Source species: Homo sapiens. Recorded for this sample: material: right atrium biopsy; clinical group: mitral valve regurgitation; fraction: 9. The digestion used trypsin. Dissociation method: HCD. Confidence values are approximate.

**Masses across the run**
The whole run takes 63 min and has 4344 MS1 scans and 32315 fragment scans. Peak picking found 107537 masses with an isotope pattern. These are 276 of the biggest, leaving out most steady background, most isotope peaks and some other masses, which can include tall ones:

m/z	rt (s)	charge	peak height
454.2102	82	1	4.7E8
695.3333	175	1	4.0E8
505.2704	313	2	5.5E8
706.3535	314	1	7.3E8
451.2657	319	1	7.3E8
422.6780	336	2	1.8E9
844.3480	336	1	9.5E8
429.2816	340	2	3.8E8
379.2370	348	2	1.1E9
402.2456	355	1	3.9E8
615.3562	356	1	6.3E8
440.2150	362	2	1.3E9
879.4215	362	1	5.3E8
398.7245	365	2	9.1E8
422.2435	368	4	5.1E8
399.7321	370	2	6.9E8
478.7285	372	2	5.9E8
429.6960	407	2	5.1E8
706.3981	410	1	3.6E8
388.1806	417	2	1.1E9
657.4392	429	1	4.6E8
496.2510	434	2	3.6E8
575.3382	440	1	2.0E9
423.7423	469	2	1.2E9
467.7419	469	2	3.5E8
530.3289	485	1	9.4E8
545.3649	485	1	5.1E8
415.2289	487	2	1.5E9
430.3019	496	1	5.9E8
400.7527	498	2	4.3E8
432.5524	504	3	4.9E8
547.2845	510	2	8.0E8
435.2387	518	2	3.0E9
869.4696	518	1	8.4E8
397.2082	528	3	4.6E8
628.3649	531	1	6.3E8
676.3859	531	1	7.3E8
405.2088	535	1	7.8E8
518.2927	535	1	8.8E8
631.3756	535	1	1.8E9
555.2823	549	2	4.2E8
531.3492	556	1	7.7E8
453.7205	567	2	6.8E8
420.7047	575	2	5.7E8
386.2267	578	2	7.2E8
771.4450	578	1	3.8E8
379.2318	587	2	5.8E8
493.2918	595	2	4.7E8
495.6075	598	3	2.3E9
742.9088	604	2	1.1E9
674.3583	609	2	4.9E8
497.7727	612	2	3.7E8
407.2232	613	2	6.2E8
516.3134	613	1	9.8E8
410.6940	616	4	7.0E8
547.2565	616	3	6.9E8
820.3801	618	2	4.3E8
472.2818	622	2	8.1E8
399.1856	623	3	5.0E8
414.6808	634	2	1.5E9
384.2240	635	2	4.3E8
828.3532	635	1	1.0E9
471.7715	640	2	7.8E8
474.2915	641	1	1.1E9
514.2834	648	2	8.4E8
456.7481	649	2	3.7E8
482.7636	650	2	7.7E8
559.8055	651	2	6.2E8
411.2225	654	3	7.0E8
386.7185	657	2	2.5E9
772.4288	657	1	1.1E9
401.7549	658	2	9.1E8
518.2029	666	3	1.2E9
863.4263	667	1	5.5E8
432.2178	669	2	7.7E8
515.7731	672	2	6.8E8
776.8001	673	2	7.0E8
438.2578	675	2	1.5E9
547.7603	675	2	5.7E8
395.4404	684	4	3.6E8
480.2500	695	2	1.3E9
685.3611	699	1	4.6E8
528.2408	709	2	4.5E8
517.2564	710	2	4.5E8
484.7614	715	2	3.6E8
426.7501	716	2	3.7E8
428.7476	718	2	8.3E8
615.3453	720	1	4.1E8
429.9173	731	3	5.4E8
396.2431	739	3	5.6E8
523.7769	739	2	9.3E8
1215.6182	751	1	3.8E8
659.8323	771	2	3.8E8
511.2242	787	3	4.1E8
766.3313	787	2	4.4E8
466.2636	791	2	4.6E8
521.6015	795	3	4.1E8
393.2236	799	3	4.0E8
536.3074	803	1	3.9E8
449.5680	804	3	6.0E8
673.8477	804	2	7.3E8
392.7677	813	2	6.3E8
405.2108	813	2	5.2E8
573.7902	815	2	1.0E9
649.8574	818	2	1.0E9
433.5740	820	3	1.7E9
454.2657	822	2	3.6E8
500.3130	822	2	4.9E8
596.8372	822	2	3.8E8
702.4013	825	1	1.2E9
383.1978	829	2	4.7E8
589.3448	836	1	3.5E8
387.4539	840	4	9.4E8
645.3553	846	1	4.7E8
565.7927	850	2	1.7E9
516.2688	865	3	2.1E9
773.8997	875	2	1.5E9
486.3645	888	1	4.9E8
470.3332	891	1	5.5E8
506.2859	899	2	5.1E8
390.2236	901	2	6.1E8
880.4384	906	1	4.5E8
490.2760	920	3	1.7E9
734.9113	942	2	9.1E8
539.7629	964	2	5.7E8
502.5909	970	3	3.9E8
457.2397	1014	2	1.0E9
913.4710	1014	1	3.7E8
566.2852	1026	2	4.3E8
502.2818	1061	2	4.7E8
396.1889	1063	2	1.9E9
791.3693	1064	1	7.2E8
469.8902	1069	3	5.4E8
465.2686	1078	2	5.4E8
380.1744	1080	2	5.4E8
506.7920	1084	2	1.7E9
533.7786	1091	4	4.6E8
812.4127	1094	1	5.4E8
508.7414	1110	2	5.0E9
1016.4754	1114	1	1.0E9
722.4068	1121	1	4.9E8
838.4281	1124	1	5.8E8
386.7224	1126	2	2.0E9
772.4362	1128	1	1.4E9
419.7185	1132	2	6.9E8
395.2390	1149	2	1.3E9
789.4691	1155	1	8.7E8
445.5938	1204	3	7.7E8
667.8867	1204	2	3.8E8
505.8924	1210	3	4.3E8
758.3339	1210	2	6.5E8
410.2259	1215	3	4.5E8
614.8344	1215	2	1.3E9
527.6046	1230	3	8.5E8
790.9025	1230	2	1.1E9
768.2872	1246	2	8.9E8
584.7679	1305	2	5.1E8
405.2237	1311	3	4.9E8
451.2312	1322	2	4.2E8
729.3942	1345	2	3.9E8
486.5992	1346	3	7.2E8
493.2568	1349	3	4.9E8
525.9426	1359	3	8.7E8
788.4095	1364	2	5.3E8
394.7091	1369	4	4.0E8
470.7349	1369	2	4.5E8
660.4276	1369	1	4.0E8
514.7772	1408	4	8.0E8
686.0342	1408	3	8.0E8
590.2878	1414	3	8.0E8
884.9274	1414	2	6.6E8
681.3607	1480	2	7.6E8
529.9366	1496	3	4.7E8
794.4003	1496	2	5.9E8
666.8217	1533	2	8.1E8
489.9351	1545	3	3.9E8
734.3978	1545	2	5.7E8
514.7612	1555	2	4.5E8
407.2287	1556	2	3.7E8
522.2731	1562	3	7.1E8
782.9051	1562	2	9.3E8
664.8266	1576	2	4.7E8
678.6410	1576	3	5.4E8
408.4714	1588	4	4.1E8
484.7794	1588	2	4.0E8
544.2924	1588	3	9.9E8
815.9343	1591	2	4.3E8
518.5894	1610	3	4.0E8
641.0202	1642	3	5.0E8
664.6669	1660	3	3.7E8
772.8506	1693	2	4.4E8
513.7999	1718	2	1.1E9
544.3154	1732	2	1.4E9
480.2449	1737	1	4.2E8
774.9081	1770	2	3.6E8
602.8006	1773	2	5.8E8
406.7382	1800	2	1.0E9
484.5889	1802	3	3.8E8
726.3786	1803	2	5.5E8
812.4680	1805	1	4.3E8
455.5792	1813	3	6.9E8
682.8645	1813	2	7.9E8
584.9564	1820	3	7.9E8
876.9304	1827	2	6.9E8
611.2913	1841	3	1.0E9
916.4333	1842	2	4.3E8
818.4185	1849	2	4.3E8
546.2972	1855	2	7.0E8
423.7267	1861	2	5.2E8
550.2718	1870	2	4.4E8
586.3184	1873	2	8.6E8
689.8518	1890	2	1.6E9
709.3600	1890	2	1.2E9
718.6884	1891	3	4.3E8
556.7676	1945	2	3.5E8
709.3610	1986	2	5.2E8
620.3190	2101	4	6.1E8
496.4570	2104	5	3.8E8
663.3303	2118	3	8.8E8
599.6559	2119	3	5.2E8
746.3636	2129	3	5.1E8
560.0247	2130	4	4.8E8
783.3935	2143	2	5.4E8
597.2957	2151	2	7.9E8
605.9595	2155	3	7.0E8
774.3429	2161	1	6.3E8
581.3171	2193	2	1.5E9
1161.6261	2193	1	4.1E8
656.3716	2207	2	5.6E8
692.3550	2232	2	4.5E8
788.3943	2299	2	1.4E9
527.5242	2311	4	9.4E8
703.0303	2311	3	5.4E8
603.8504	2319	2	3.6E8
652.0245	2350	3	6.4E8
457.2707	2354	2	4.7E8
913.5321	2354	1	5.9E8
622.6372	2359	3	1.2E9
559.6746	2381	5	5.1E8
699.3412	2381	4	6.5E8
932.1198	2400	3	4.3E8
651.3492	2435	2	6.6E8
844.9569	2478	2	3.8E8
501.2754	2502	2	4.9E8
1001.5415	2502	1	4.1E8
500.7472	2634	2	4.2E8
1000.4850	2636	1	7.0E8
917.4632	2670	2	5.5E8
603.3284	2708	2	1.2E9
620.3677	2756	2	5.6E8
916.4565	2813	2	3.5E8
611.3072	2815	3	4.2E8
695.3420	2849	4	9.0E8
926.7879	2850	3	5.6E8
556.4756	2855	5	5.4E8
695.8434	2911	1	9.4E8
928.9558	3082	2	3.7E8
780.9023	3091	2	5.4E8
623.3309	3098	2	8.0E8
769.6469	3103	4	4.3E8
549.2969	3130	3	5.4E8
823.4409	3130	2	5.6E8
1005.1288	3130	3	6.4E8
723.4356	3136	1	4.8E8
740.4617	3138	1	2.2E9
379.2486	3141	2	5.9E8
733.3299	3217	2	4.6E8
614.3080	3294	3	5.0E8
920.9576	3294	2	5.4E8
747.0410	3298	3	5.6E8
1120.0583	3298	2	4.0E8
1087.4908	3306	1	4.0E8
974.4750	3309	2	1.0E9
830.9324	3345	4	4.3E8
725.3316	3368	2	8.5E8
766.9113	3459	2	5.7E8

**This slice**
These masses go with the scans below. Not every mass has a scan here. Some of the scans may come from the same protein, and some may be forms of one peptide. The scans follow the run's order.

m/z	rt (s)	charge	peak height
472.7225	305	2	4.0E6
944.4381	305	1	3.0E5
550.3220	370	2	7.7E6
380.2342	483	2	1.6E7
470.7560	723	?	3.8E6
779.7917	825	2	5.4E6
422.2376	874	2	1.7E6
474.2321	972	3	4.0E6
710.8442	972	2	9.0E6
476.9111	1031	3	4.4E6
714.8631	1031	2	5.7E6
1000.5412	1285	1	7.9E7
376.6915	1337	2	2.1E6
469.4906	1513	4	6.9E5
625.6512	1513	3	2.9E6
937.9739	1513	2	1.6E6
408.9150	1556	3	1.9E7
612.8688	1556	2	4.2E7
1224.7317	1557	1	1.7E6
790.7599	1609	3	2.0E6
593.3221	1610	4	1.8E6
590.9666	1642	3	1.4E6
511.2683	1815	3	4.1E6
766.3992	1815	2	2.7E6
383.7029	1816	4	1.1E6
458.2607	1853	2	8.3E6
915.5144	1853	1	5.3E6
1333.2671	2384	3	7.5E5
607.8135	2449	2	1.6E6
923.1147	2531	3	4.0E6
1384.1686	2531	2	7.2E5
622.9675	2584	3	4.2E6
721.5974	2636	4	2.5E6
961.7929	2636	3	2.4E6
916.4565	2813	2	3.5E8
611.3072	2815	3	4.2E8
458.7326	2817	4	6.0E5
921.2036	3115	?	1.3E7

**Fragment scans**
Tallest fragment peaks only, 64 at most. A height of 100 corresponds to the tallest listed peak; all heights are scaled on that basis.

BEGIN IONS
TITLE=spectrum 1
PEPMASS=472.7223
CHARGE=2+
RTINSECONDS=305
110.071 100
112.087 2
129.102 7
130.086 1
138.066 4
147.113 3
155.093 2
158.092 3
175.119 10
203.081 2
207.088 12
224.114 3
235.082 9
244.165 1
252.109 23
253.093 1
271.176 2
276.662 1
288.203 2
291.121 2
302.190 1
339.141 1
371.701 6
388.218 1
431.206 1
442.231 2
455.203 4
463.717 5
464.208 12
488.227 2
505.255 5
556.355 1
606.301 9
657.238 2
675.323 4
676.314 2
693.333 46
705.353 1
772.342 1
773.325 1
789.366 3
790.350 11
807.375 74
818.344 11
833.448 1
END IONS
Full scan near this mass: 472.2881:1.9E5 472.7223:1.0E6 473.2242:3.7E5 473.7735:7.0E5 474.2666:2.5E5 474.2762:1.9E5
Sequence: HNSTGC(cam)LR (secure)
Peak identities: immonium H (110.071), immonium R-NH3 (112.087), y1-NH3 (158.092), y1 (175.119), a2 (224.114), b2-NH3 (235.082), b2 (252.109), y2-NH3 (271.176), y2 (288.203), b3 (339.141), y3-NH3 (431.206), precursor-H2O++ (463.717), precursor-NH3++ (464.208), y4-NH3 (488.227), y4 (505.255), y5 (606.301), b6 (657.238), y6-H2O (675.323), y6-NH3 (676.314), y6 (693.333), y7-H2O (789.366), y7-NH3 (790.350), y7 (807.375)

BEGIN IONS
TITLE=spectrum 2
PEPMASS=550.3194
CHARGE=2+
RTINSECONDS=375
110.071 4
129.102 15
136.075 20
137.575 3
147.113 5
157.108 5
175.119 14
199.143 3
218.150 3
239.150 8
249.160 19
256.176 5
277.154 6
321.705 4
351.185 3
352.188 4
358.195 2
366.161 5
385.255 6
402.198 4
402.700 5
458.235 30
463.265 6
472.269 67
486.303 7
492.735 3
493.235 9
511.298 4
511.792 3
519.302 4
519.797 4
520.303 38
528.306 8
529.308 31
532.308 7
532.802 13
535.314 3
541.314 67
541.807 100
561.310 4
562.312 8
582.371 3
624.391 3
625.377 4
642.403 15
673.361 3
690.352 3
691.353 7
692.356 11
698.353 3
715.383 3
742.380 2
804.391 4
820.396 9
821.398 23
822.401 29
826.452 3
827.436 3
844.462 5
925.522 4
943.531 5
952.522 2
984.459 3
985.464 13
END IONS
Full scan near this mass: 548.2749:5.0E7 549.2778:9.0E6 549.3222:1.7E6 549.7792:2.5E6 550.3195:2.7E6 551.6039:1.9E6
Sequence: VRSDTRPLR (probable)
Peak identities: y1-H2O (157.108), y1 (175.119), b2-NH3 (239.150), b2 (256.176), y5++ (321.705), b6++ (358.195), y3 (385.255), b4 (458.235), b8++ (463.265), precursor-H2O++ (541.314), precursor-NH3++ (541.807), y5-H2O (624.391), y5-NH3 (625.377), y5 (642.403), b6-NH3 (698.353), b6 (715.383), y7-H2O (826.452), y7-NH3 (827.436), y7 (844.462), b8 (925.522)

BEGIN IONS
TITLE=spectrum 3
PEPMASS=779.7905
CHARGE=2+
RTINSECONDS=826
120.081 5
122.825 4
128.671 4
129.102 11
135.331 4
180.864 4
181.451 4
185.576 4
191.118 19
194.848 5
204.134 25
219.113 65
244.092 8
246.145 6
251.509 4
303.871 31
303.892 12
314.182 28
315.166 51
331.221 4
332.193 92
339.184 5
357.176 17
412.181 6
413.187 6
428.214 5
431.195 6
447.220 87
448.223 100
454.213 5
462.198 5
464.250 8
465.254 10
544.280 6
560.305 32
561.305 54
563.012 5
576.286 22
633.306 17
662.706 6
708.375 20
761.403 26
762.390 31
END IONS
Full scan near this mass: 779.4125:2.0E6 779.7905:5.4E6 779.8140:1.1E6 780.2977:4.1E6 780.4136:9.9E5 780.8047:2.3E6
Sequence: no peptide assigned

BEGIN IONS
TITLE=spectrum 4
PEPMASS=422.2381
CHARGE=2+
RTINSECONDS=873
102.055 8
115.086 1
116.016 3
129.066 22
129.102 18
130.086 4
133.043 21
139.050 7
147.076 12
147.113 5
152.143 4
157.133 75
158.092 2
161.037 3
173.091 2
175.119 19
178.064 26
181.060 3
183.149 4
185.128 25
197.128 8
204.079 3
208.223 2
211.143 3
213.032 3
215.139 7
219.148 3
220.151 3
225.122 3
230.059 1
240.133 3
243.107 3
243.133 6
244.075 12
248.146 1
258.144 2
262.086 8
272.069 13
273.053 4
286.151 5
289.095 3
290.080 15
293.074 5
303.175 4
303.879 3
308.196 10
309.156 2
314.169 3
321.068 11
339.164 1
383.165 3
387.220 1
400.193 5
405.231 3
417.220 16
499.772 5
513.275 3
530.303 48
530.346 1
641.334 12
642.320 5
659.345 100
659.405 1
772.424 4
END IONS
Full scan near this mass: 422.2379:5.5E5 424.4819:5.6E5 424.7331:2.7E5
Sequence: ALELNQR (secure)
Peak identities: immonium E (102.055), a2 (157.133), y1-NH3 (158.092), y1 (175.119), b2 (185.128), int(LE-CO) (215.139), int(LE-H2O) (225.122), int(NQ) (243.107), int(LE) (243.133), y2-NH3 (286.151), y2 (303.175), b3 (314.169), y3-NH3 (400.193), y3 (417.220), y4-NH3 (513.275), y4 (530.303), y5-H2O (641.334), y5-NH3 (642.320), y5 (659.345), y6 (772.424)

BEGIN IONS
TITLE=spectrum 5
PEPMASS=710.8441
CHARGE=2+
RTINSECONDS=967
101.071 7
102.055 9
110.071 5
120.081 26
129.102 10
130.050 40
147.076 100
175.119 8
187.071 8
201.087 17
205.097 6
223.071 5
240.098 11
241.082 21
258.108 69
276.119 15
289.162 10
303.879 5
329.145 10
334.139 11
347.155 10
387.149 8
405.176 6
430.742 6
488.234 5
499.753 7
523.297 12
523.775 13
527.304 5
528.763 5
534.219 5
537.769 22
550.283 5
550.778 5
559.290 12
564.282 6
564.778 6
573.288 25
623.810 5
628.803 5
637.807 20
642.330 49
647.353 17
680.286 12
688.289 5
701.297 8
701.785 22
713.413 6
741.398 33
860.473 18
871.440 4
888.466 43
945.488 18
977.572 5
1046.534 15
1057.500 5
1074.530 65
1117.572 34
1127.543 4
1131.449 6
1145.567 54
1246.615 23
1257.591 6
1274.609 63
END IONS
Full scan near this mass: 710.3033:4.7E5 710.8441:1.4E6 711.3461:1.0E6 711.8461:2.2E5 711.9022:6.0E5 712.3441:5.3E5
Sequence: RKQNDVFGEAEQ (secure)
Peak identities: immonium Q (101.071), immonium E (102.055), immonium F (120.081), y1-NH3 (130.050), y1 (147.076), int(GE) (187.071), int(EA) (201.087), int(FG) (205.097), y2-H2O (258.108), y2 (276.119), y3-H2O (329.145), int(FGE) (334.139), y3 (347.155), int(GEAE) (387.149), int(FGEA) (405.176), b4 (527.304), b9-H2O++ (528.763), b9++ (537.769), b10-H2O++ (564.282), b10-NH3++ (564.778), b10++ (573.288), b11-H2O++ (628.803), b11++ (637.807), b5 (642.330), y6 (680.286), b6 (741.398), a7 (860.473), b7-NH3 (871.440), b7 (888.466), b8 (945.488), a9 (1046.534), b9-NH3 (1057.500), b9 (1074.530), a10 (1117.572), b10 (1145.567), a11 (1246.615), b11-NH3 (1257.591), b11 (1274.609)

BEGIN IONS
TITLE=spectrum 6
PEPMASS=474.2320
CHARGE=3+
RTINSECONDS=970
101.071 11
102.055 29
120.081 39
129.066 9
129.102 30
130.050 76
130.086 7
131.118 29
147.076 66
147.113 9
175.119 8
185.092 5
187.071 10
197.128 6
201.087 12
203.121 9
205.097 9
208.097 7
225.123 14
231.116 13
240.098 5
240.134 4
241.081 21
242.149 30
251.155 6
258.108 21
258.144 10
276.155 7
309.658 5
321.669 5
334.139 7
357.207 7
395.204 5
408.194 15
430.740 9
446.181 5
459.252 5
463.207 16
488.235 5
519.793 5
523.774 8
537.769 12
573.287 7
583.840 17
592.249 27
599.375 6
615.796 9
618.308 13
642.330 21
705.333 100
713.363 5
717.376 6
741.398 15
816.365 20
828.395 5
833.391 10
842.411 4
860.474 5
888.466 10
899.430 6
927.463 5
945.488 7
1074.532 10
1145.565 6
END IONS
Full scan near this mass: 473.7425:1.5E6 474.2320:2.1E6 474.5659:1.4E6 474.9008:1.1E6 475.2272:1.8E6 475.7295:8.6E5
Same neutral mass as scan 5, at another charge and at about the same time. The peaks in common include that scan's b6, b7, b8, b9, b9++, b10, b10++ and y1.
Sequence: RKQNDVFGEAEQ (secure)
Peak identities: immonium Q (101.071), immonium E (102.055), immonium F (120.081), y1-H2O (129.066), y1-NH3 (130.050), y1 (147.076), y2-H2O (258.108), b5++ (321.669), int(FGE) (334.139), b9++ (537.769), b10++ (573.287), b5 (642.330), b6 (741.398), a7 (860.474), b7 (888.466), b8 (945.488), b9 (1074.532), b10 (1145.565)

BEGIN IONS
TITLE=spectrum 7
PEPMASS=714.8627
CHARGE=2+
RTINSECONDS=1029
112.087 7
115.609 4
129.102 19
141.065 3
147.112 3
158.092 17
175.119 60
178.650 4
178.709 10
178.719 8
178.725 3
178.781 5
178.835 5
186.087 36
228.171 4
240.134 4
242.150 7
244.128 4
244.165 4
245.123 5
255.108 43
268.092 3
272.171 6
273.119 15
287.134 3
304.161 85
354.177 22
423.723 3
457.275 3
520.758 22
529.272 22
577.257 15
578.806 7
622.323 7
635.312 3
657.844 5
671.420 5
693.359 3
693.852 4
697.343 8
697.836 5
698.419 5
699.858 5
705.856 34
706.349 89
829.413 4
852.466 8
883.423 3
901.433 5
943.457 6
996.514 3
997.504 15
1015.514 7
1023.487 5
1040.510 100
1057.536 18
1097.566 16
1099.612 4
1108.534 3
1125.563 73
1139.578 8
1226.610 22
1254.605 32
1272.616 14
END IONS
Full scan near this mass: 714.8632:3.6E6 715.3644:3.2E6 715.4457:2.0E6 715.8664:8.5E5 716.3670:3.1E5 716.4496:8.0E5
Sequence: NASVPNLRGSEER (secure)
Peak identities: immonium R-NH3 (112.087), a2 (158.092), y1 (175.119), b2 (186.087), a3 (245.123), b3-H2O (255.108), b3 (273.119), y2-NH3 (287.134), y2 (304.161), b4-H2O (354.177), y7++ (423.723), y9-NH3++ (520.758), y9++ (529.272), y5 (577.257), y10++ (578.806), y11++ (622.323), y12++ (657.844), precursor-H2O++ (705.856), precursor-NH3++ (706.349), y7-NH3 (829.413), b8 (852.466), y8-NH3 (943.457), b10 (996.514), y9-NH3 (1040.510), y9 (1057.536), a11 (1097.566), b11-NH3 (1108.534), b11 (1125.563), y10-NH3 (1139.578), y11-NH3 (1226.610), b12 (1254.605)

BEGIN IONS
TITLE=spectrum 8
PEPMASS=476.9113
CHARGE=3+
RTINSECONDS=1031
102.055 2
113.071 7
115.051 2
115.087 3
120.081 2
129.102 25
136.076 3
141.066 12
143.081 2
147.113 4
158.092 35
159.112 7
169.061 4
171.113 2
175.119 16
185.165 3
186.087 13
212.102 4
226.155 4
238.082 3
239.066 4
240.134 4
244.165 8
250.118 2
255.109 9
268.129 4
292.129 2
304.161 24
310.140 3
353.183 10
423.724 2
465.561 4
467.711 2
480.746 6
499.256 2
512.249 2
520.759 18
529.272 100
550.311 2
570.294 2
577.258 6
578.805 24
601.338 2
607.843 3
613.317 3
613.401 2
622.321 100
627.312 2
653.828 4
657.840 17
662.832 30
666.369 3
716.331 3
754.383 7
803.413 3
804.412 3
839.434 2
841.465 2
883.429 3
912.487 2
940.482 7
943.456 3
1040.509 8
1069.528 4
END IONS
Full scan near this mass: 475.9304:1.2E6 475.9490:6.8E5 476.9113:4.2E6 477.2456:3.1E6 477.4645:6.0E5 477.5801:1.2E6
The same neutral mass as scan 7, in a different charge state and at about the same time. Shared peaks include that scan's y1, y2, y5, y7++, y9++, y10++, y11++ and y12++.
Sequence: NASVPNLRGSEER (secure)
Peak identities: immonium E (102.055), a2 (158.092), b2-NH3 (169.061), y1 (175.119), b2 (186.087), int(PN) (212.102), b3-H2O (255.109), y2 (304.161), y7++ (423.724), y8++ (480.746), y9-NH3++ (520.759), y9++ (529.272), y10-NH3++ (570.294), y5 (577.258), y10++ (578.805), y11-H2O++ (613.317), y11++ (622.321), y12++ (657.840), y6-NH3 (716.331), y8-NH3 (943.456), y9-NH3 (1040.509)

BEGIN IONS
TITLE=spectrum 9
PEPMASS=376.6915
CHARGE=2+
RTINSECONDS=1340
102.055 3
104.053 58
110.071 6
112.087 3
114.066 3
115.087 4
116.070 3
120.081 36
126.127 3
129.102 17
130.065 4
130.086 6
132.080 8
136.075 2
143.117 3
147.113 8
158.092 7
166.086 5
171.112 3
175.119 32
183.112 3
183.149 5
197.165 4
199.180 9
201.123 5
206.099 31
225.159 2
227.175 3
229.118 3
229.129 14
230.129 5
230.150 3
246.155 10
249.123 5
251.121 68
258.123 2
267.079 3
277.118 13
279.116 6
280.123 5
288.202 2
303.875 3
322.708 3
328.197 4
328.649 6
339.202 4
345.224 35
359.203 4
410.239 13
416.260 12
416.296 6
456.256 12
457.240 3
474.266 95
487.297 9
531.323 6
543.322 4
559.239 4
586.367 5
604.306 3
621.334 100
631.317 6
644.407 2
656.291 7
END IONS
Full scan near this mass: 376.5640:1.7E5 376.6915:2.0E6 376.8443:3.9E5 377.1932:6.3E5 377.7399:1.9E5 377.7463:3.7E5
Sequence: no reliable match

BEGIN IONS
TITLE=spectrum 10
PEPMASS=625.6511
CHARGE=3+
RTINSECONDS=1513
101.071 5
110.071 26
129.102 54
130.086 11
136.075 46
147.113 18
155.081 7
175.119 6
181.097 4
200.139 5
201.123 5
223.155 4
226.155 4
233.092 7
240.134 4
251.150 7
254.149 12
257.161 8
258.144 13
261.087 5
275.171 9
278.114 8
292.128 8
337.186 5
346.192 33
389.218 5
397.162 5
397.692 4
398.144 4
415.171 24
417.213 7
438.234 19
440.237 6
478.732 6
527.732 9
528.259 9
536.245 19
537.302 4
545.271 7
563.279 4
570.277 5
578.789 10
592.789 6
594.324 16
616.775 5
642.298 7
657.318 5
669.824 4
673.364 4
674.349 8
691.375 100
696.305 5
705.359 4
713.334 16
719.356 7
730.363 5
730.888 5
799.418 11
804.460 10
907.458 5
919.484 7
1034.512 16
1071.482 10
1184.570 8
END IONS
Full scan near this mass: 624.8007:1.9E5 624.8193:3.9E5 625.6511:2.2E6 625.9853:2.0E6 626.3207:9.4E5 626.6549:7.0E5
Sequence: YNHINAKDDLPGVYQK (secure)
Peak identities: immonium Q (101.071), immonium H (110.071), y1-H2O (129.102), y1-NH3 (130.086), immonium Y (136.075), y1 (147.113), int(PG) (155.081), int(AK) (200.139), int(HI-CO) (223.155), int(HI) (251.150), int(PGV) (254.149), y2-H2O (257.161), y2-NH3 (258.144), b2-NH3 (261.087), y2 (275.171), b2 (278.114), int(YQ) (292.128), y6++ (346.192), b3-H2O (397.162), b3-NH3 (398.144), b3 (415.171), int(PGVY) (417.213), y3 (438.234), b8++ (478.732), b9-NH3++ (527.732), b4 (528.259), b9++ (536.245), y4 (537.302), int(PGVYQ) (545.271), b10++ (592.789), y5 (594.324), b5 (642.298), b12++ (669.824), y12++ (674.349), y6 (691.375), b6-NH3 (696.305), b6 (713.334), b13++ (719.356), y13++ (730.888), y14++ (799.418), y7 (804.460), y8 (919.484), y9 (1034.512), b9 (1071.482), b10 (1184.570)

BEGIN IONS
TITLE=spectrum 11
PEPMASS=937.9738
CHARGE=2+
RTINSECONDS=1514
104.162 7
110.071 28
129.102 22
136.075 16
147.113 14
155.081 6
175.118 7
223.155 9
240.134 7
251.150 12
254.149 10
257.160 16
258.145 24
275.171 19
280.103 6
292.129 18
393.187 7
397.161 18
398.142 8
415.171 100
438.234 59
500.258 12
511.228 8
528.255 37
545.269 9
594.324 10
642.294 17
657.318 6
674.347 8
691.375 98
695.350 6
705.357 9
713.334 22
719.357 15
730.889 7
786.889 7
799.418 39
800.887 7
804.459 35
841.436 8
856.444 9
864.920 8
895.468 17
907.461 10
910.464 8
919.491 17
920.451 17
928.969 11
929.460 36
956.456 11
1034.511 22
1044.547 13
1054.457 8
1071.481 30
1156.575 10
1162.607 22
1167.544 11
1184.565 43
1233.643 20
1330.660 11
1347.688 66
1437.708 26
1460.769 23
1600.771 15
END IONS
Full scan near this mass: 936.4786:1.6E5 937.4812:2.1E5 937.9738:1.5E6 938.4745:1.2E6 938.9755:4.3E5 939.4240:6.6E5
Same neutral mass as scan 10, at another charge and at about the same time. The peaks in common include scan 10's y5, y6, y7, y8, y9, y12++, y13++ and y14++.
Sequence: YNHINAKDDLPGVYQK (secure)
Peak identities: immonium H (110.071), y1-H2O (129.102), immonium Y (136.075), y1 (147.113), int(PG) (155.081), int(HI-CO) (223.155), int(HI) (251.150), int(PGV) (254.149), y2-H2O (257.160), y2-NH3 (258.145), y2 (275.171), int(YQ) (292.129), b3-H2O (397.161), b3-NH3 (398.142), b3 (415.171), y3 (438.234), a4 (500.258), b4-NH3 (511.228), b4 (528.255), int(PGVYQ) (545.269), y5 (594.324), b5 (642.294), y12++ (674.347), y6 (691.375), b6 (713.334), b13++ (719.357), y13++ (730.889), y14++ (799.418), b14++ (800.887), y7 (804.459), b7 (841.436), y15++ (856.444), b15++ (864.920), y8 (919.491), precursor-H2O++ (928.969), precursor-NH3++ (929.460), b8 (956.456), y9 (1034.511), b9-NH3 (1054.457), b9 (1071.481), a10 (1156.575), y10 (1162.607), b10-NH3 (1167.544), b10 (1184.565), y11 (1233.643), y12-NH3 (1330.660), y12 (1347.688), b13 (1437.708), y13 (1460.769), b14 (1600.771)

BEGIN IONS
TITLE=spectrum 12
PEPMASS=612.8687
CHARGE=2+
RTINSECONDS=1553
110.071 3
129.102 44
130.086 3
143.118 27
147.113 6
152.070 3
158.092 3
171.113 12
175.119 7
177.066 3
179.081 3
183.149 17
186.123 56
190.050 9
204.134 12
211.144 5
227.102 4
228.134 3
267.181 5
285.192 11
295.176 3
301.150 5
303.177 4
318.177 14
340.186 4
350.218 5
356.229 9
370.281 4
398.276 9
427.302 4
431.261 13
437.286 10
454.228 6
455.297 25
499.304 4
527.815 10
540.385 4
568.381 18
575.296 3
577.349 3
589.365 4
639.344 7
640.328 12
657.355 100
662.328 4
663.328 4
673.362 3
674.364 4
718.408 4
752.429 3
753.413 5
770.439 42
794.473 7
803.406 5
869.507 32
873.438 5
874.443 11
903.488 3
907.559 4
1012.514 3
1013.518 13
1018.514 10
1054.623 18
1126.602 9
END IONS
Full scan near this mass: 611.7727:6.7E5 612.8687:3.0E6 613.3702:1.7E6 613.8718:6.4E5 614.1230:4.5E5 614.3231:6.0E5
Sequence: AVGKVIPELNGK (secure)
Peak identities: y1-H2O (129.102), y1-NH3 (130.086), a2 (143.118), y1 (147.113), b2 (171.113), int(IP-CO) (183.149), y2-H2O (186.123), y2 (204.134), int(IP) (211.144), int(PE) (227.102), b3 (228.134), int(VGK) (285.192), y3-NH3 (301.150), y3 (318.177), int(IPE) (340.186), b4 (356.229), int(GKVI) (398.276), a5 (427.302), y4 (431.261), b5-H2O (437.286), int(PELN) (454.228), b5 (455.297), y9++ (499.304), y10++ (527.815), a6 (540.385), b6 (568.381), y11++ (577.349), y6-H2O (639.344), y6-NH3 (640.328), y6 (657.355), y7-H2O (752.429), y7-NH3 (753.413), y7 (770.439), b8 (794.473), y8 (869.507), b9 (907.559), y10 (1054.623)

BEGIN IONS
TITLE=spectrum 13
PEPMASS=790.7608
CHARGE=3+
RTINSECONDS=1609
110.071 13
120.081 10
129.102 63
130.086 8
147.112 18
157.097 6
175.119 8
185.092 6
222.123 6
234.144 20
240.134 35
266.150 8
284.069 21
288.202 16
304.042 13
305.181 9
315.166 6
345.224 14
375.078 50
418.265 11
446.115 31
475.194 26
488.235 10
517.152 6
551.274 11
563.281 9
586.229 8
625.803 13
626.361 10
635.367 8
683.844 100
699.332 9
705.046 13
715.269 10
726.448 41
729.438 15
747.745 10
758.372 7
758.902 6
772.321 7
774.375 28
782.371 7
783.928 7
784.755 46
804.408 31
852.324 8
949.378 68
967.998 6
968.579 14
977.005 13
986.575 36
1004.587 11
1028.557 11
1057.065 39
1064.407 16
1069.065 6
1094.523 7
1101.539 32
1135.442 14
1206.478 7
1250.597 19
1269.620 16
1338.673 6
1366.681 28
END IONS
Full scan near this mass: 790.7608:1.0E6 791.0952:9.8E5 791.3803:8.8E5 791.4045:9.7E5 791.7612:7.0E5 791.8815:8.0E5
Sequence: EKGPTLLKHPPAPAEPSSDLASK (secure)
Peak identities: immonium H (110.071), y1-H2O (129.102), y1-NH3 (130.086), y1 (147.112), int(PS-CO) (157.097), int(PS) (185.092), y2 (234.144), b2-H2O (240.134), int(PPA) (266.150), y3 (305.181), b3 (315.166), y4 (418.265), y11++ (551.274), int(PPAPAE) (563.281), b12++ (635.367), y14++ (683.844), y21+++ (705.046), y22+++ (747.745), b15++ (783.928), precursor-H2O+++ (784.755), y8 (804.408), b19-H2O++ (967.998), b19++ (977.005), b9-H2O (986.575), b9 (1004.587), y20++ (1028.557), y21++ (1057.065), b21++ (1069.065), y11 (1101.539), y13 (1269.620), y14 (1366.681)

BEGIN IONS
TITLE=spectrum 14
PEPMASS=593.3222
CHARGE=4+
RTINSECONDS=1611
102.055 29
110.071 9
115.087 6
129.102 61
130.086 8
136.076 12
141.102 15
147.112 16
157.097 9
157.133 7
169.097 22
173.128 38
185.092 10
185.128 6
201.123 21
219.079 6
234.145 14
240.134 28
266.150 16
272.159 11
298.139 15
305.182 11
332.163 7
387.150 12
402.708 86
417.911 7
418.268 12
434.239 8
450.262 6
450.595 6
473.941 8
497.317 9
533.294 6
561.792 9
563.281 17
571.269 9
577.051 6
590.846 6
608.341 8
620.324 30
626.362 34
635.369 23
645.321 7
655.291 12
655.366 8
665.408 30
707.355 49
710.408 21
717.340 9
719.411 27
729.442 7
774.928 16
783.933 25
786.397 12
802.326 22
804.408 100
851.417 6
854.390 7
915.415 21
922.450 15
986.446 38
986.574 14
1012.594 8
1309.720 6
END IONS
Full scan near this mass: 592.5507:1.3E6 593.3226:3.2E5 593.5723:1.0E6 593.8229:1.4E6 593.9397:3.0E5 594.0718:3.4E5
The same neutral mass as scan 13, in a different charge state and at about the same time. Shared peaks include scan 13's b12++, b15++, y1, y2, y3, y4 and y8.
Sequence: EKGPTLLKHPPAPAEPSSDLASK (secure)
Peak identities: a1 (102.055), immonium H (110.071), y1-H2O (129.102), y1-NH3 (130.086), int(PA-CO) (141.102), y1 (147.112), int(PS-CO) (157.097), int(LA-CO) (157.133), int(PA) (169.097), int(PS) (185.092), int(LA) (185.128), y4-NH3++ (201.123), y2 (234.145), b2-H2O (240.134), int(PPA) (266.150), int(LAS) (272.159), b3-NH3 (298.139), y3 (305.182), int(PSSD) (387.150), y8++ (402.708), y4 (418.268), int(PPAPA) (434.239), y5 (533.294), int(PPAPAE) (563.281), int(PSSDLA) (571.269), b11-H2O++ (590.846), b6-H2O (608.341), y6 (620.324), b12++ (635.369), y7 (707.355), b14-H2O++ (710.408), b14++ (719.411), b15-H2O++ (774.928), b15++ (783.933), y8-H2O (786.397), y8 (804.408), b9-H2O (986.574)

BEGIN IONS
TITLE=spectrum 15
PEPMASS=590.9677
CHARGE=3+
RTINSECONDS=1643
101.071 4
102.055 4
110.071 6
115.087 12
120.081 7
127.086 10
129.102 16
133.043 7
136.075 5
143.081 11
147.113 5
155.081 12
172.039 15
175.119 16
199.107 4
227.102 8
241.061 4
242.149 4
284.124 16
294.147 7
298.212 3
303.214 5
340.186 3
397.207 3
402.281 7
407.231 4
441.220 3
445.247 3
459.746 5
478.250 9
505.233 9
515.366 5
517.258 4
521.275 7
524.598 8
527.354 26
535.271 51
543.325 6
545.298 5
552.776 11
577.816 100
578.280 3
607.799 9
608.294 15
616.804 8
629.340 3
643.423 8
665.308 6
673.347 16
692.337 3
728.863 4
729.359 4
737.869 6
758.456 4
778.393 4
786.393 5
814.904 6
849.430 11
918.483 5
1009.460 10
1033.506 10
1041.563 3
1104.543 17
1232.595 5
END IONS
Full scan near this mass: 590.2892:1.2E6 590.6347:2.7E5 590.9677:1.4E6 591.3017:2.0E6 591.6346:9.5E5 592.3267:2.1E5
Sequence: AAGPELQADC(cam)DQIVKR (secure)
Peak identities: immonium Q (101.071), immonium E (102.055), a2 (115.087), immonium C(cam) (133.043), b2 (143.081), y1 (175.119), int(GPE) (284.124), y2 (303.214), int(PEL) (340.186), int(GPEL) (397.207), y3 (402.281), y7++ (459.746), y4 (515.366), y8++ (517.258), b6-H2O (521.275), y13+++ (524.598), y9++ (552.776), y10-H2O++ (607.799), y10-NH3++ (608.294), y10++ (616.804), y5 (643.423), y11++ (673.347), y12-H2O++ (728.863), y12-NH3++ (729.359), y12++ (737.869), y6 (758.456), y13++ (786.393), y14++ (814.904), y7 (918.483), y8 (1033.506), y9 (1104.543), y10 (1232.595)

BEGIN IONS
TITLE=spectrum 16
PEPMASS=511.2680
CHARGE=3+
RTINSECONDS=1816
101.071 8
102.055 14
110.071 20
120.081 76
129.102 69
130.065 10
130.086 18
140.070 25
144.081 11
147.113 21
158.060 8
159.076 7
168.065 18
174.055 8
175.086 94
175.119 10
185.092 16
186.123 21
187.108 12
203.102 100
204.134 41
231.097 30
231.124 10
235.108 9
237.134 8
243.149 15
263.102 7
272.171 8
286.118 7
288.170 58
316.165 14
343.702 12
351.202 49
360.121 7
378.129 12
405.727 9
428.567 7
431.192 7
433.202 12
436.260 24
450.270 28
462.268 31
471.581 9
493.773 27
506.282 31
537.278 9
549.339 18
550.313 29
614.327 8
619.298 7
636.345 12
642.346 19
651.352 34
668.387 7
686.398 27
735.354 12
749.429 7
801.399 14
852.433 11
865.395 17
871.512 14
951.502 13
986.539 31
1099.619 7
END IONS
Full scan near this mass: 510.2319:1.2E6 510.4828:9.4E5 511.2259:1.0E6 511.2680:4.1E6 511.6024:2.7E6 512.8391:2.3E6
Sequence: TEW(ox)LDGKHVVFGK (probable)
Peak identities: immonium E (102.055), immonium H (110.071), immonium F (120.081), y1-H2O (129.102), y1-NH3 (130.086), y1 (147.113), y2-H2O (186.123), y2-NH3 (187.108), a2 (203.102), y2 (204.134), b2 (231.097), int(HV) (237.134), int(W(ox)L-CO) (288.170), int(W(ox)L) (316.165), y6++ (343.702), y3 (351.202), int(W(ox)LD) (431.192), y8++ (436.260), y4 (450.270), y9++ (493.773), y5 (549.339), y10++ (550.313), y11-H2O++ (642.346), y11++ (651.352), y6 (686.398), y8 (871.512), y9 (986.539), y10 (1099.619)

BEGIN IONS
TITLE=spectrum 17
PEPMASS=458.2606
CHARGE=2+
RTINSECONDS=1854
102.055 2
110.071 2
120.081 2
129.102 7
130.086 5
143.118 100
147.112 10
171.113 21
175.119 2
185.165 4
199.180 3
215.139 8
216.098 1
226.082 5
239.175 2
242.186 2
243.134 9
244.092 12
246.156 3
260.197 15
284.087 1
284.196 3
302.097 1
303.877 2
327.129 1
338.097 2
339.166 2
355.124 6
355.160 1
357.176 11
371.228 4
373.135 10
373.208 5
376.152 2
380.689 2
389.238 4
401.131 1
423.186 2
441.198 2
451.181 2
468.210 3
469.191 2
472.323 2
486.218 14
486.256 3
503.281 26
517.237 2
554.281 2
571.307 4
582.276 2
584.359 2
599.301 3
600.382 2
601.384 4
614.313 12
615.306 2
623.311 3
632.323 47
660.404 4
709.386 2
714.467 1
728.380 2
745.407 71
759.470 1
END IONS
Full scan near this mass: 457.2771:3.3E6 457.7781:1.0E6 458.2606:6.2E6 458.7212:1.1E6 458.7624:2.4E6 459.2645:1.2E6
Sequence: GLLENELK (secure)
Peak identities: immonium E (102.055), y1-H2O (129.102), y1-NH3 (130.086), a2 (143.118), y1 (147.112), b2 (171.113), int(LE-CO) (215.139), int(EN-CO) (216.098), int(EN-H2O) (226.082), y2-H2O (242.186), int(LE) (243.134), int(EN) (244.092), y2 (260.197), b3 (284.196), int(LEN-H2O) (339.166), int(ENE-H2O) (355.124), int(LEN) (357.176), y3-H2O (371.228), int(ENE) (373.135), y6++ (373.208), y3 (389.238), int(LENE) (486.218), y4-NH3 (486.256), y4 (503.281), y5-H2O (614.313), y5 (632.323), y6-NH3 (728.380), y6 (745.407)

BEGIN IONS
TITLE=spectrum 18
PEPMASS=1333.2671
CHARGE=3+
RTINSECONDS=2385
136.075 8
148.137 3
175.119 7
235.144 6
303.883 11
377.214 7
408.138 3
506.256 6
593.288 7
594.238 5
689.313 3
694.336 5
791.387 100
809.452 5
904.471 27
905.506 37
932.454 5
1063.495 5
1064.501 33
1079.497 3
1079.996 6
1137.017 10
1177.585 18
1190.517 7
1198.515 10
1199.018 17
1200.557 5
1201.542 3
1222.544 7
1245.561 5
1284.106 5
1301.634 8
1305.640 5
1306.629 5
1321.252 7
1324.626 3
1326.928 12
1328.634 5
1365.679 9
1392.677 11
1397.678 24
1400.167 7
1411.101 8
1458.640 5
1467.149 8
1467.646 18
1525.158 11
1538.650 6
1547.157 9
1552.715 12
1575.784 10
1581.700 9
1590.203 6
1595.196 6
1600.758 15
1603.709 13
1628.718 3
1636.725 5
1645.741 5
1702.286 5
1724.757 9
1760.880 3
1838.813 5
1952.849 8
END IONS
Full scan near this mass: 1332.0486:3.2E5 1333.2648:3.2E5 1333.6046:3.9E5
Sequence: VYDESIQLDHKGTNPC(cam)SVNN(deam)GDC(cam)SQLC(cam)LPTSETTR with an M+1 precursor (favoured); VYDESIQLDHKGTNPC(cam)SVN(deam)NGDC(cam)SQLC(cam)LPTSETTR with an M+1 precursor (outside chance)
Peak identities, taking the likeliest candidate: immonium Y (136.075), y1 (175.119), a2 (235.144), y3 (377.214), int(YDE) (408.138), y4 (506.256), y5 (593.288), b5 (594.238), b6-H2O (689.313), y6 (694.336), y7 (791.387), y8 (904.471), b9 (1063.495), y9 (1064.501), b19++ (1079.497), b19++ M+1 (1079.996), b20++ (1137.017), y10 (1177.585), y21++ (1199.018), b10 (1200.557), y11 (1305.640), precursor-H2O+++ (1326.928), b11 (1328.634), y12 (1392.677), b26-NH3++ (1458.640), b26++ (1467.149), y26++ (1467.646), y27++ (1525.158), b27-NH3++ (1538.650), b27++ (1547.157), y13 (1552.715), y28++ (1581.700), b28-NH3++ (1595.196), b14 (1600.758), b28++ (1603.709), y29-H2O++ (1636.725), y29++ (1645.741), y30++ (1702.286), y15 (1724.757)

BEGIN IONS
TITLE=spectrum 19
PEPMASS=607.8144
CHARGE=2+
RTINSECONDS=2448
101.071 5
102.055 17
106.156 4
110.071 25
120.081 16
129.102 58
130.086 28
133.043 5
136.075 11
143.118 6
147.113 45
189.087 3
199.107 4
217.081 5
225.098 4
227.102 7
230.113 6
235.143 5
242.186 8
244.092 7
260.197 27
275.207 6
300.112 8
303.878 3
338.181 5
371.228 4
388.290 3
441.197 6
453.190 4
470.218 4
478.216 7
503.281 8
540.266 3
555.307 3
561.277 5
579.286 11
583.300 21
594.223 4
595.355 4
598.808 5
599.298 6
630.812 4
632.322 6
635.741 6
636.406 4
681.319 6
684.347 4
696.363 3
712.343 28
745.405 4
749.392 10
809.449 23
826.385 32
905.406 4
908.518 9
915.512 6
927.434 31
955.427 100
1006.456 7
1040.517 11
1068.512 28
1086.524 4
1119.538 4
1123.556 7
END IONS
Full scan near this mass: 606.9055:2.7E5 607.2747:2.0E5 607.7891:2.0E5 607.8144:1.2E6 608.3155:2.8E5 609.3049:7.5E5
Compared with scan 17, this peptide measures about 299.11 Da heavier. Shared peaks include that scan's y1, y2, y4, y5 and y6. Shifted by that mass: that scan's b2 to 470.218 (b4 here), b3 to 583.300 (b5 here).
Sequence: C(pyrocam)RGLLENELK (favoured)
Peak identities: immonium E (102.055), y1-H2O (129.102), y1-NH3 (130.086), y1 (147.113), y2-H2O (242.186), int(EN) (244.092), y2 (260.197), b2 (300.112), y3-H2O (371.228), b4-NH3 (453.190), b4 (470.218), b8++ (478.216), y4 (503.281), a5 (555.307), b5 (583.300), precursor-H2O++ (598.808), precursor-NH3++ (599.298), y5 (632.322), a6 (684.347), b6 (712.343), y6 (745.405), b7 (826.385), y8 (915.512), a8 (927.434), b8 (955.427), a9 (1040.517), b9 (1068.512)

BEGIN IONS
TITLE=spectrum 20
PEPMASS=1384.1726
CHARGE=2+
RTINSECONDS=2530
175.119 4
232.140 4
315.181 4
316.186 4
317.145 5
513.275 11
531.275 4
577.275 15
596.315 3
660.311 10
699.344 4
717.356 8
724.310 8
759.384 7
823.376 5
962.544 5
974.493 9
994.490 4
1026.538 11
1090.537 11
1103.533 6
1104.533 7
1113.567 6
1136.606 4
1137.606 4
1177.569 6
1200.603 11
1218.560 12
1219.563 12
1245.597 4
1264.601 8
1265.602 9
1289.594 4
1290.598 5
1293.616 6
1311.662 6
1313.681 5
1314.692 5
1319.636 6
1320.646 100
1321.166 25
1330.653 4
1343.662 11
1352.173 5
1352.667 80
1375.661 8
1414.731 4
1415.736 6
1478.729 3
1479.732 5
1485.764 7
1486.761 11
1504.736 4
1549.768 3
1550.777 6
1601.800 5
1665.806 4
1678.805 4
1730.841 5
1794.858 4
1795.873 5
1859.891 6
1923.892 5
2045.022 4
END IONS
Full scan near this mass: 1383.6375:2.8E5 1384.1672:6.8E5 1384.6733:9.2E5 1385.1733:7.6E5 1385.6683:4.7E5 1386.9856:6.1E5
Sequence: TITSQWKEEDATLSSPAVVM(ox)PTM(ox)GR (secure)
Peak identities: y1 (175.119), y2 (232.140), b3 (316.186), int(TSQ) (317.145), y5-CH4SO (513.275), b5 (531.275), y5 (577.275), y6-CH4SO (660.311), b6-H2O (699.344), b6 (717.356), y6 (724.310), y7-CH4SO (759.384), y7 (823.376), b8 (974.493), y10-CH4SO (1026.538), y10 (1090.537), b9 (1103.533), b9 M+1 (1104.533), y11-CH4SO (1113.567), y11 (1177.569), y12-CH4SO (1200.603), b10 (1218.560), b10 M+1 (1219.563), y12 (1264.601), y12 M+1 (1265.602), b11 (1289.594), b11 M+1 (1290.598), y13-CH4SO (1313.681), y13-CH4SO M+1 (1314.692), precursor-CH4SO++ (1352.173), precursor-NH3++ (1375.661), y14-CH4SO (1414.731), y14-CH4SO M+1 (1415.736), y14 (1478.729), y14 M+1 (1479.732), y15-CH4SO (1485.764), y15-CH4SO M+1 (1486.761), y15 (1549.768), y15 M+1 (1550.777)

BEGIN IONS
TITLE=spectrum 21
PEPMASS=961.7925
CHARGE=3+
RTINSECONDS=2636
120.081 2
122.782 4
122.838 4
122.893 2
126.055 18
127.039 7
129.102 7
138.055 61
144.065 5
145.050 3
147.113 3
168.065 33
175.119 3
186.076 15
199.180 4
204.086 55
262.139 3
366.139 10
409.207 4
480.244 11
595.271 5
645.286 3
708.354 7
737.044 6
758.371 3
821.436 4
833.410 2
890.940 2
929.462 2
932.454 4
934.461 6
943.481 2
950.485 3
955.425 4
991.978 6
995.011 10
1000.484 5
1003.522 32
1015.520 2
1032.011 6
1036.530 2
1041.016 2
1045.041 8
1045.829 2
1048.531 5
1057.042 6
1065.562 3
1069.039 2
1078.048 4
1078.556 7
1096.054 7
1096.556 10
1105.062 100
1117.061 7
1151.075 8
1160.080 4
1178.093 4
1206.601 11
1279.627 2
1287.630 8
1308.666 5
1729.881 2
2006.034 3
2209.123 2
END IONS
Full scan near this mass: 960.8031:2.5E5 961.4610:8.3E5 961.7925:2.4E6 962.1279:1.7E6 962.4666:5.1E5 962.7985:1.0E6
Sequence: LIDNN(HexNAc2Hex2Fuc1)KTEKEILDAFDK with an M+1 precursor (probable)
Peak identities: immonium F (120.081), y1-H2O (129.102), HexNAc fragment oxonium (138.055), HexNAc fragment oxonium (144.065), y1 (147.113), HexNAc-2H2O oxonium (168.065), HexNAc-H2O oxonium (186.076), a2 (199.180), HexNAc oxonium (204.086), y2 (262.139), HexHexNAc oxonium (366.139), y3 (409.207), y4 (480.244), y5 (595.271), y6 (708.354), Y1+++ (737.044), y7 (821.436), y8 (950.485), Y0++ (1003.522), Y1++ (1105.062), Y1+Fuc++ (1178.093), Y2++ (1206.601), Y2+Fuc++ (1279.627), Y3++ (1287.630), y11 (1308.666), Y0 (2006.034), Y1 (2209.123)

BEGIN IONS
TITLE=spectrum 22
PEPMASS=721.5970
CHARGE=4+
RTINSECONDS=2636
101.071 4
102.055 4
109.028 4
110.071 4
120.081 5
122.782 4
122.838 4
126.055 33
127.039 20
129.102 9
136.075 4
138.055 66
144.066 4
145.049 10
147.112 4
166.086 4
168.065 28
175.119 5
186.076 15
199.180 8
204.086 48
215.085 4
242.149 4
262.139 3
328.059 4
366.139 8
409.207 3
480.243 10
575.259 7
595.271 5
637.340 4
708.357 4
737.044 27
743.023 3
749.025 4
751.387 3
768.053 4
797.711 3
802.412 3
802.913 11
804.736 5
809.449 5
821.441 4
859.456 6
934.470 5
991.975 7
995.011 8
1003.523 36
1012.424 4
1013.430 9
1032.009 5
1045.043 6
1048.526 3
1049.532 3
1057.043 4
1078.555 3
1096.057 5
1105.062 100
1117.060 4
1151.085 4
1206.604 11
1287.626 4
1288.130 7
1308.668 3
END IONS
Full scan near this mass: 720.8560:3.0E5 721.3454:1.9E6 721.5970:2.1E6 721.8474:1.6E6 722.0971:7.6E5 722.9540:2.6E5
Sequence: LIDNN(HexNAc2Hex2Fuc1)KTEKEILDAFDK with an M+1 precursor (probable)
Peak identities: immonium E (102.055), immonium F (120.081), y1-H2O (129.102), HexNAc fragment oxonium (138.055), HexNAc fragment oxonium (144.066), y1 (147.112), HexNAc-2H2O oxonium (168.065), HexNAc-H2O oxonium (186.076), a2 (199.180), HexNAc oxonium (204.086), y2 (262.139), HexHexNAc oxonium (366.139), y3 (409.207), y4 (480.243), y5 (595.271), y6 (708.357), Y1+++ (737.044), Y2+++ (804.736), y7 (821.441), Y0++ (1003.523), Y1++ (1105.062), Y2++ (1206.604), Y3++ (1287.626), Y3++ M+1 (1288.130), y11 (1308.668)

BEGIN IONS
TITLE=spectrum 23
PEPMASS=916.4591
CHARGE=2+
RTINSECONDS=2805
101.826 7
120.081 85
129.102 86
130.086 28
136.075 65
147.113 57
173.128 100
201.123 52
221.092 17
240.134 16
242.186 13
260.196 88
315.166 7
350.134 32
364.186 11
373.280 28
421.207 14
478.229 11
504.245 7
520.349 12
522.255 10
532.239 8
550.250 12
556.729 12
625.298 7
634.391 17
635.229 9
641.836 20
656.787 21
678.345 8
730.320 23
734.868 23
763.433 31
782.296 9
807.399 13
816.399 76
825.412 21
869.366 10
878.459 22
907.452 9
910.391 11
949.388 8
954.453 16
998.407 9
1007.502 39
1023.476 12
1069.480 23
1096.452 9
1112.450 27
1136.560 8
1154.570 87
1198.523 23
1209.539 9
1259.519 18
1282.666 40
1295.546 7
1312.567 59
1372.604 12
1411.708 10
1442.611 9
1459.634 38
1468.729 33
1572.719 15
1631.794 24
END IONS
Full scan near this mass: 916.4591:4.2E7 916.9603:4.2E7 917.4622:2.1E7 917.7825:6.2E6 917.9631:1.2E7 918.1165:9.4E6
Sequence: SIYGEKFEDENFILK (secure)
Peak identities: immonium F (120.081), y1-H2O (129.102), y1-NH3 (130.086), immonium Y (136.075), y1 (147.113), a2 (173.128), b2 (201.123), int(YG) (221.092), y2-H2O (242.186), y2 (260.196), int(GEK) (315.166), int(YGE) (350.134), b3 (364.186), y3 (373.280), b4 (421.207), int(YGEK) (478.229), int(ENFI) (504.245), y4 (520.349), a5 (522.255), b5-H2O (532.239), b5 (550.250), y5 (634.391), y10++ (641.836), b11++ (656.787), b6 (678.345), b12++ (730.320), y12++ (734.868), y6 (763.433), b7-H2O (807.399), y13++ (816.399), b7 (825.412), y7 (878.459), precursor-H2O++ (907.452), b8 (954.453), y8 (1007.502), b9 (1069.480), y9-H2O (1136.560), y9 (1154.570), b10 (1198.523), y10 (1282.666), b11-NH3 (1295.546), b11 (1312.567), y11 (1411.708), b12-NH3 (1442.611), b12 (1459.634), y12 (1468.729), b13 (1572.719), y13 (1631.794)

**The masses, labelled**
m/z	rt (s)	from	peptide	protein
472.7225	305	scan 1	HNSTGC(cam)LR	CLU
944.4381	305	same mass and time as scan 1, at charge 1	HNSTGC(cam)LR	CLU
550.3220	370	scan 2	VRSDTRPLR	MTFR1L
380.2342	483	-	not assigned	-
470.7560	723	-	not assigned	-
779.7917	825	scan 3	not assigned	-
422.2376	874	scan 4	ALELNQR	SKIC3 (or a close relative)
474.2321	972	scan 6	RKQNDVFGEAEQ	GDI1
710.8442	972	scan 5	RKQNDVFGEAEQ	GDI1
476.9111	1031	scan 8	NASVPNLRGSEER	MTFR1L
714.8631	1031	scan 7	NASVPNLRGSEER	MTFR1L
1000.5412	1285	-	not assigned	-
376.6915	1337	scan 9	not assigned	-
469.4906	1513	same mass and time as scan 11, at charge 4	YNHINAKDDLPGVYQK	SKIC3
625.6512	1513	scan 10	YNHINAKDDLPGVYQK	SKIC3
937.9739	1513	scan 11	YNHINAKDDLPGVYQK	SKIC3
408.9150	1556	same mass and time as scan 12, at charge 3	AVGKVIPELNGK	GAPDH
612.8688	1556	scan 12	AVGKVIPELNGK	GAPDH
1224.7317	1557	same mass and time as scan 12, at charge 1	AVGKVIPELNGK	GAPDH
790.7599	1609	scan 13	EKGPTLLKHPPAPAEPSSDLASK	RRBP1
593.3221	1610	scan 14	EKGPTLLKHPPAPAEPSSDLASK	RRBP1
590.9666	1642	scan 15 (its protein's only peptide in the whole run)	AAGPELQADC(cam)DQIVKR	PARP14 (rests on one peptide)
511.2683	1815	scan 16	TEW(ox)LDGKHVVFGK	PPIA
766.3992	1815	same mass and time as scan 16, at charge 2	TEW(ox)LDGKHVVFGK	PPIA
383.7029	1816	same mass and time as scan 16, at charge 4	TEW(ox)LDGKHVVFGK	PPIA
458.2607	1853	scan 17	GLLENELK	LMCD1
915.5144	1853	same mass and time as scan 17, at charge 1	GLLENELK	LMCD1
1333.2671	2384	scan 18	VYDESIQLDHKGTNPC(cam)SVNN(deam)GDC(cam)SQLC(cam)LPTSETTR with an M+1 precursor (uncertain)	LRP1, if the peptide is right
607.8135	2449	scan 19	C(pyrocam)RGLLENELK (uncertain)	LMCD1, if the peptide is right
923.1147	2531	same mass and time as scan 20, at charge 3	TITSQWKEEDATLSSPAVVM(ox)PTM(ox)GR	ALDH6A1
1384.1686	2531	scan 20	TITSQWKEEDATLSSPAVVM(ox)PTM(ox)GR	ALDH6A1
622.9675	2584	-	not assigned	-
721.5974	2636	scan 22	LIDNN(HexNAc2Hex2Fuc1)KTEKEILDAFDK with an M+1 precursor	PSAP
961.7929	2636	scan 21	LIDNN(HexNAc2Hex2Fuc1)KTEKEILDAFDK with an M+1 precursor	PSAP
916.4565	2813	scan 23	SIYGEKFEDENFILK	PPIA
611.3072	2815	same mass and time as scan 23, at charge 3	SIYGEKFEDENFILK	PPIA
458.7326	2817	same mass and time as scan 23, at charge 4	SIYGEKFEDENFILK	PPIA
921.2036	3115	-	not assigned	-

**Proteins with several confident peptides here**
- Scans 2, 7 and 8: 2 peptides of Mitochondrial fission regulator 1-like (MTFR1L, Q9H019). These scans cover residues 79-87 and 101-113 of its 292 residues.
- Scans 4, 10 and 11: 2 peptides of Superkiller complex protein 3 (SKIC3, Q6PGP7). These scans cover residues 87-102 and 1554-1560 of its 1564 residues. 1 of the peptides could also come from a close relative.
- Scans 16 and 23: 2 peptides of Peptidyl-prolyl cis-trans isomerase A (PPIA, P62937). These scans cover residues 77-91 and 119-131 of its 165 residues.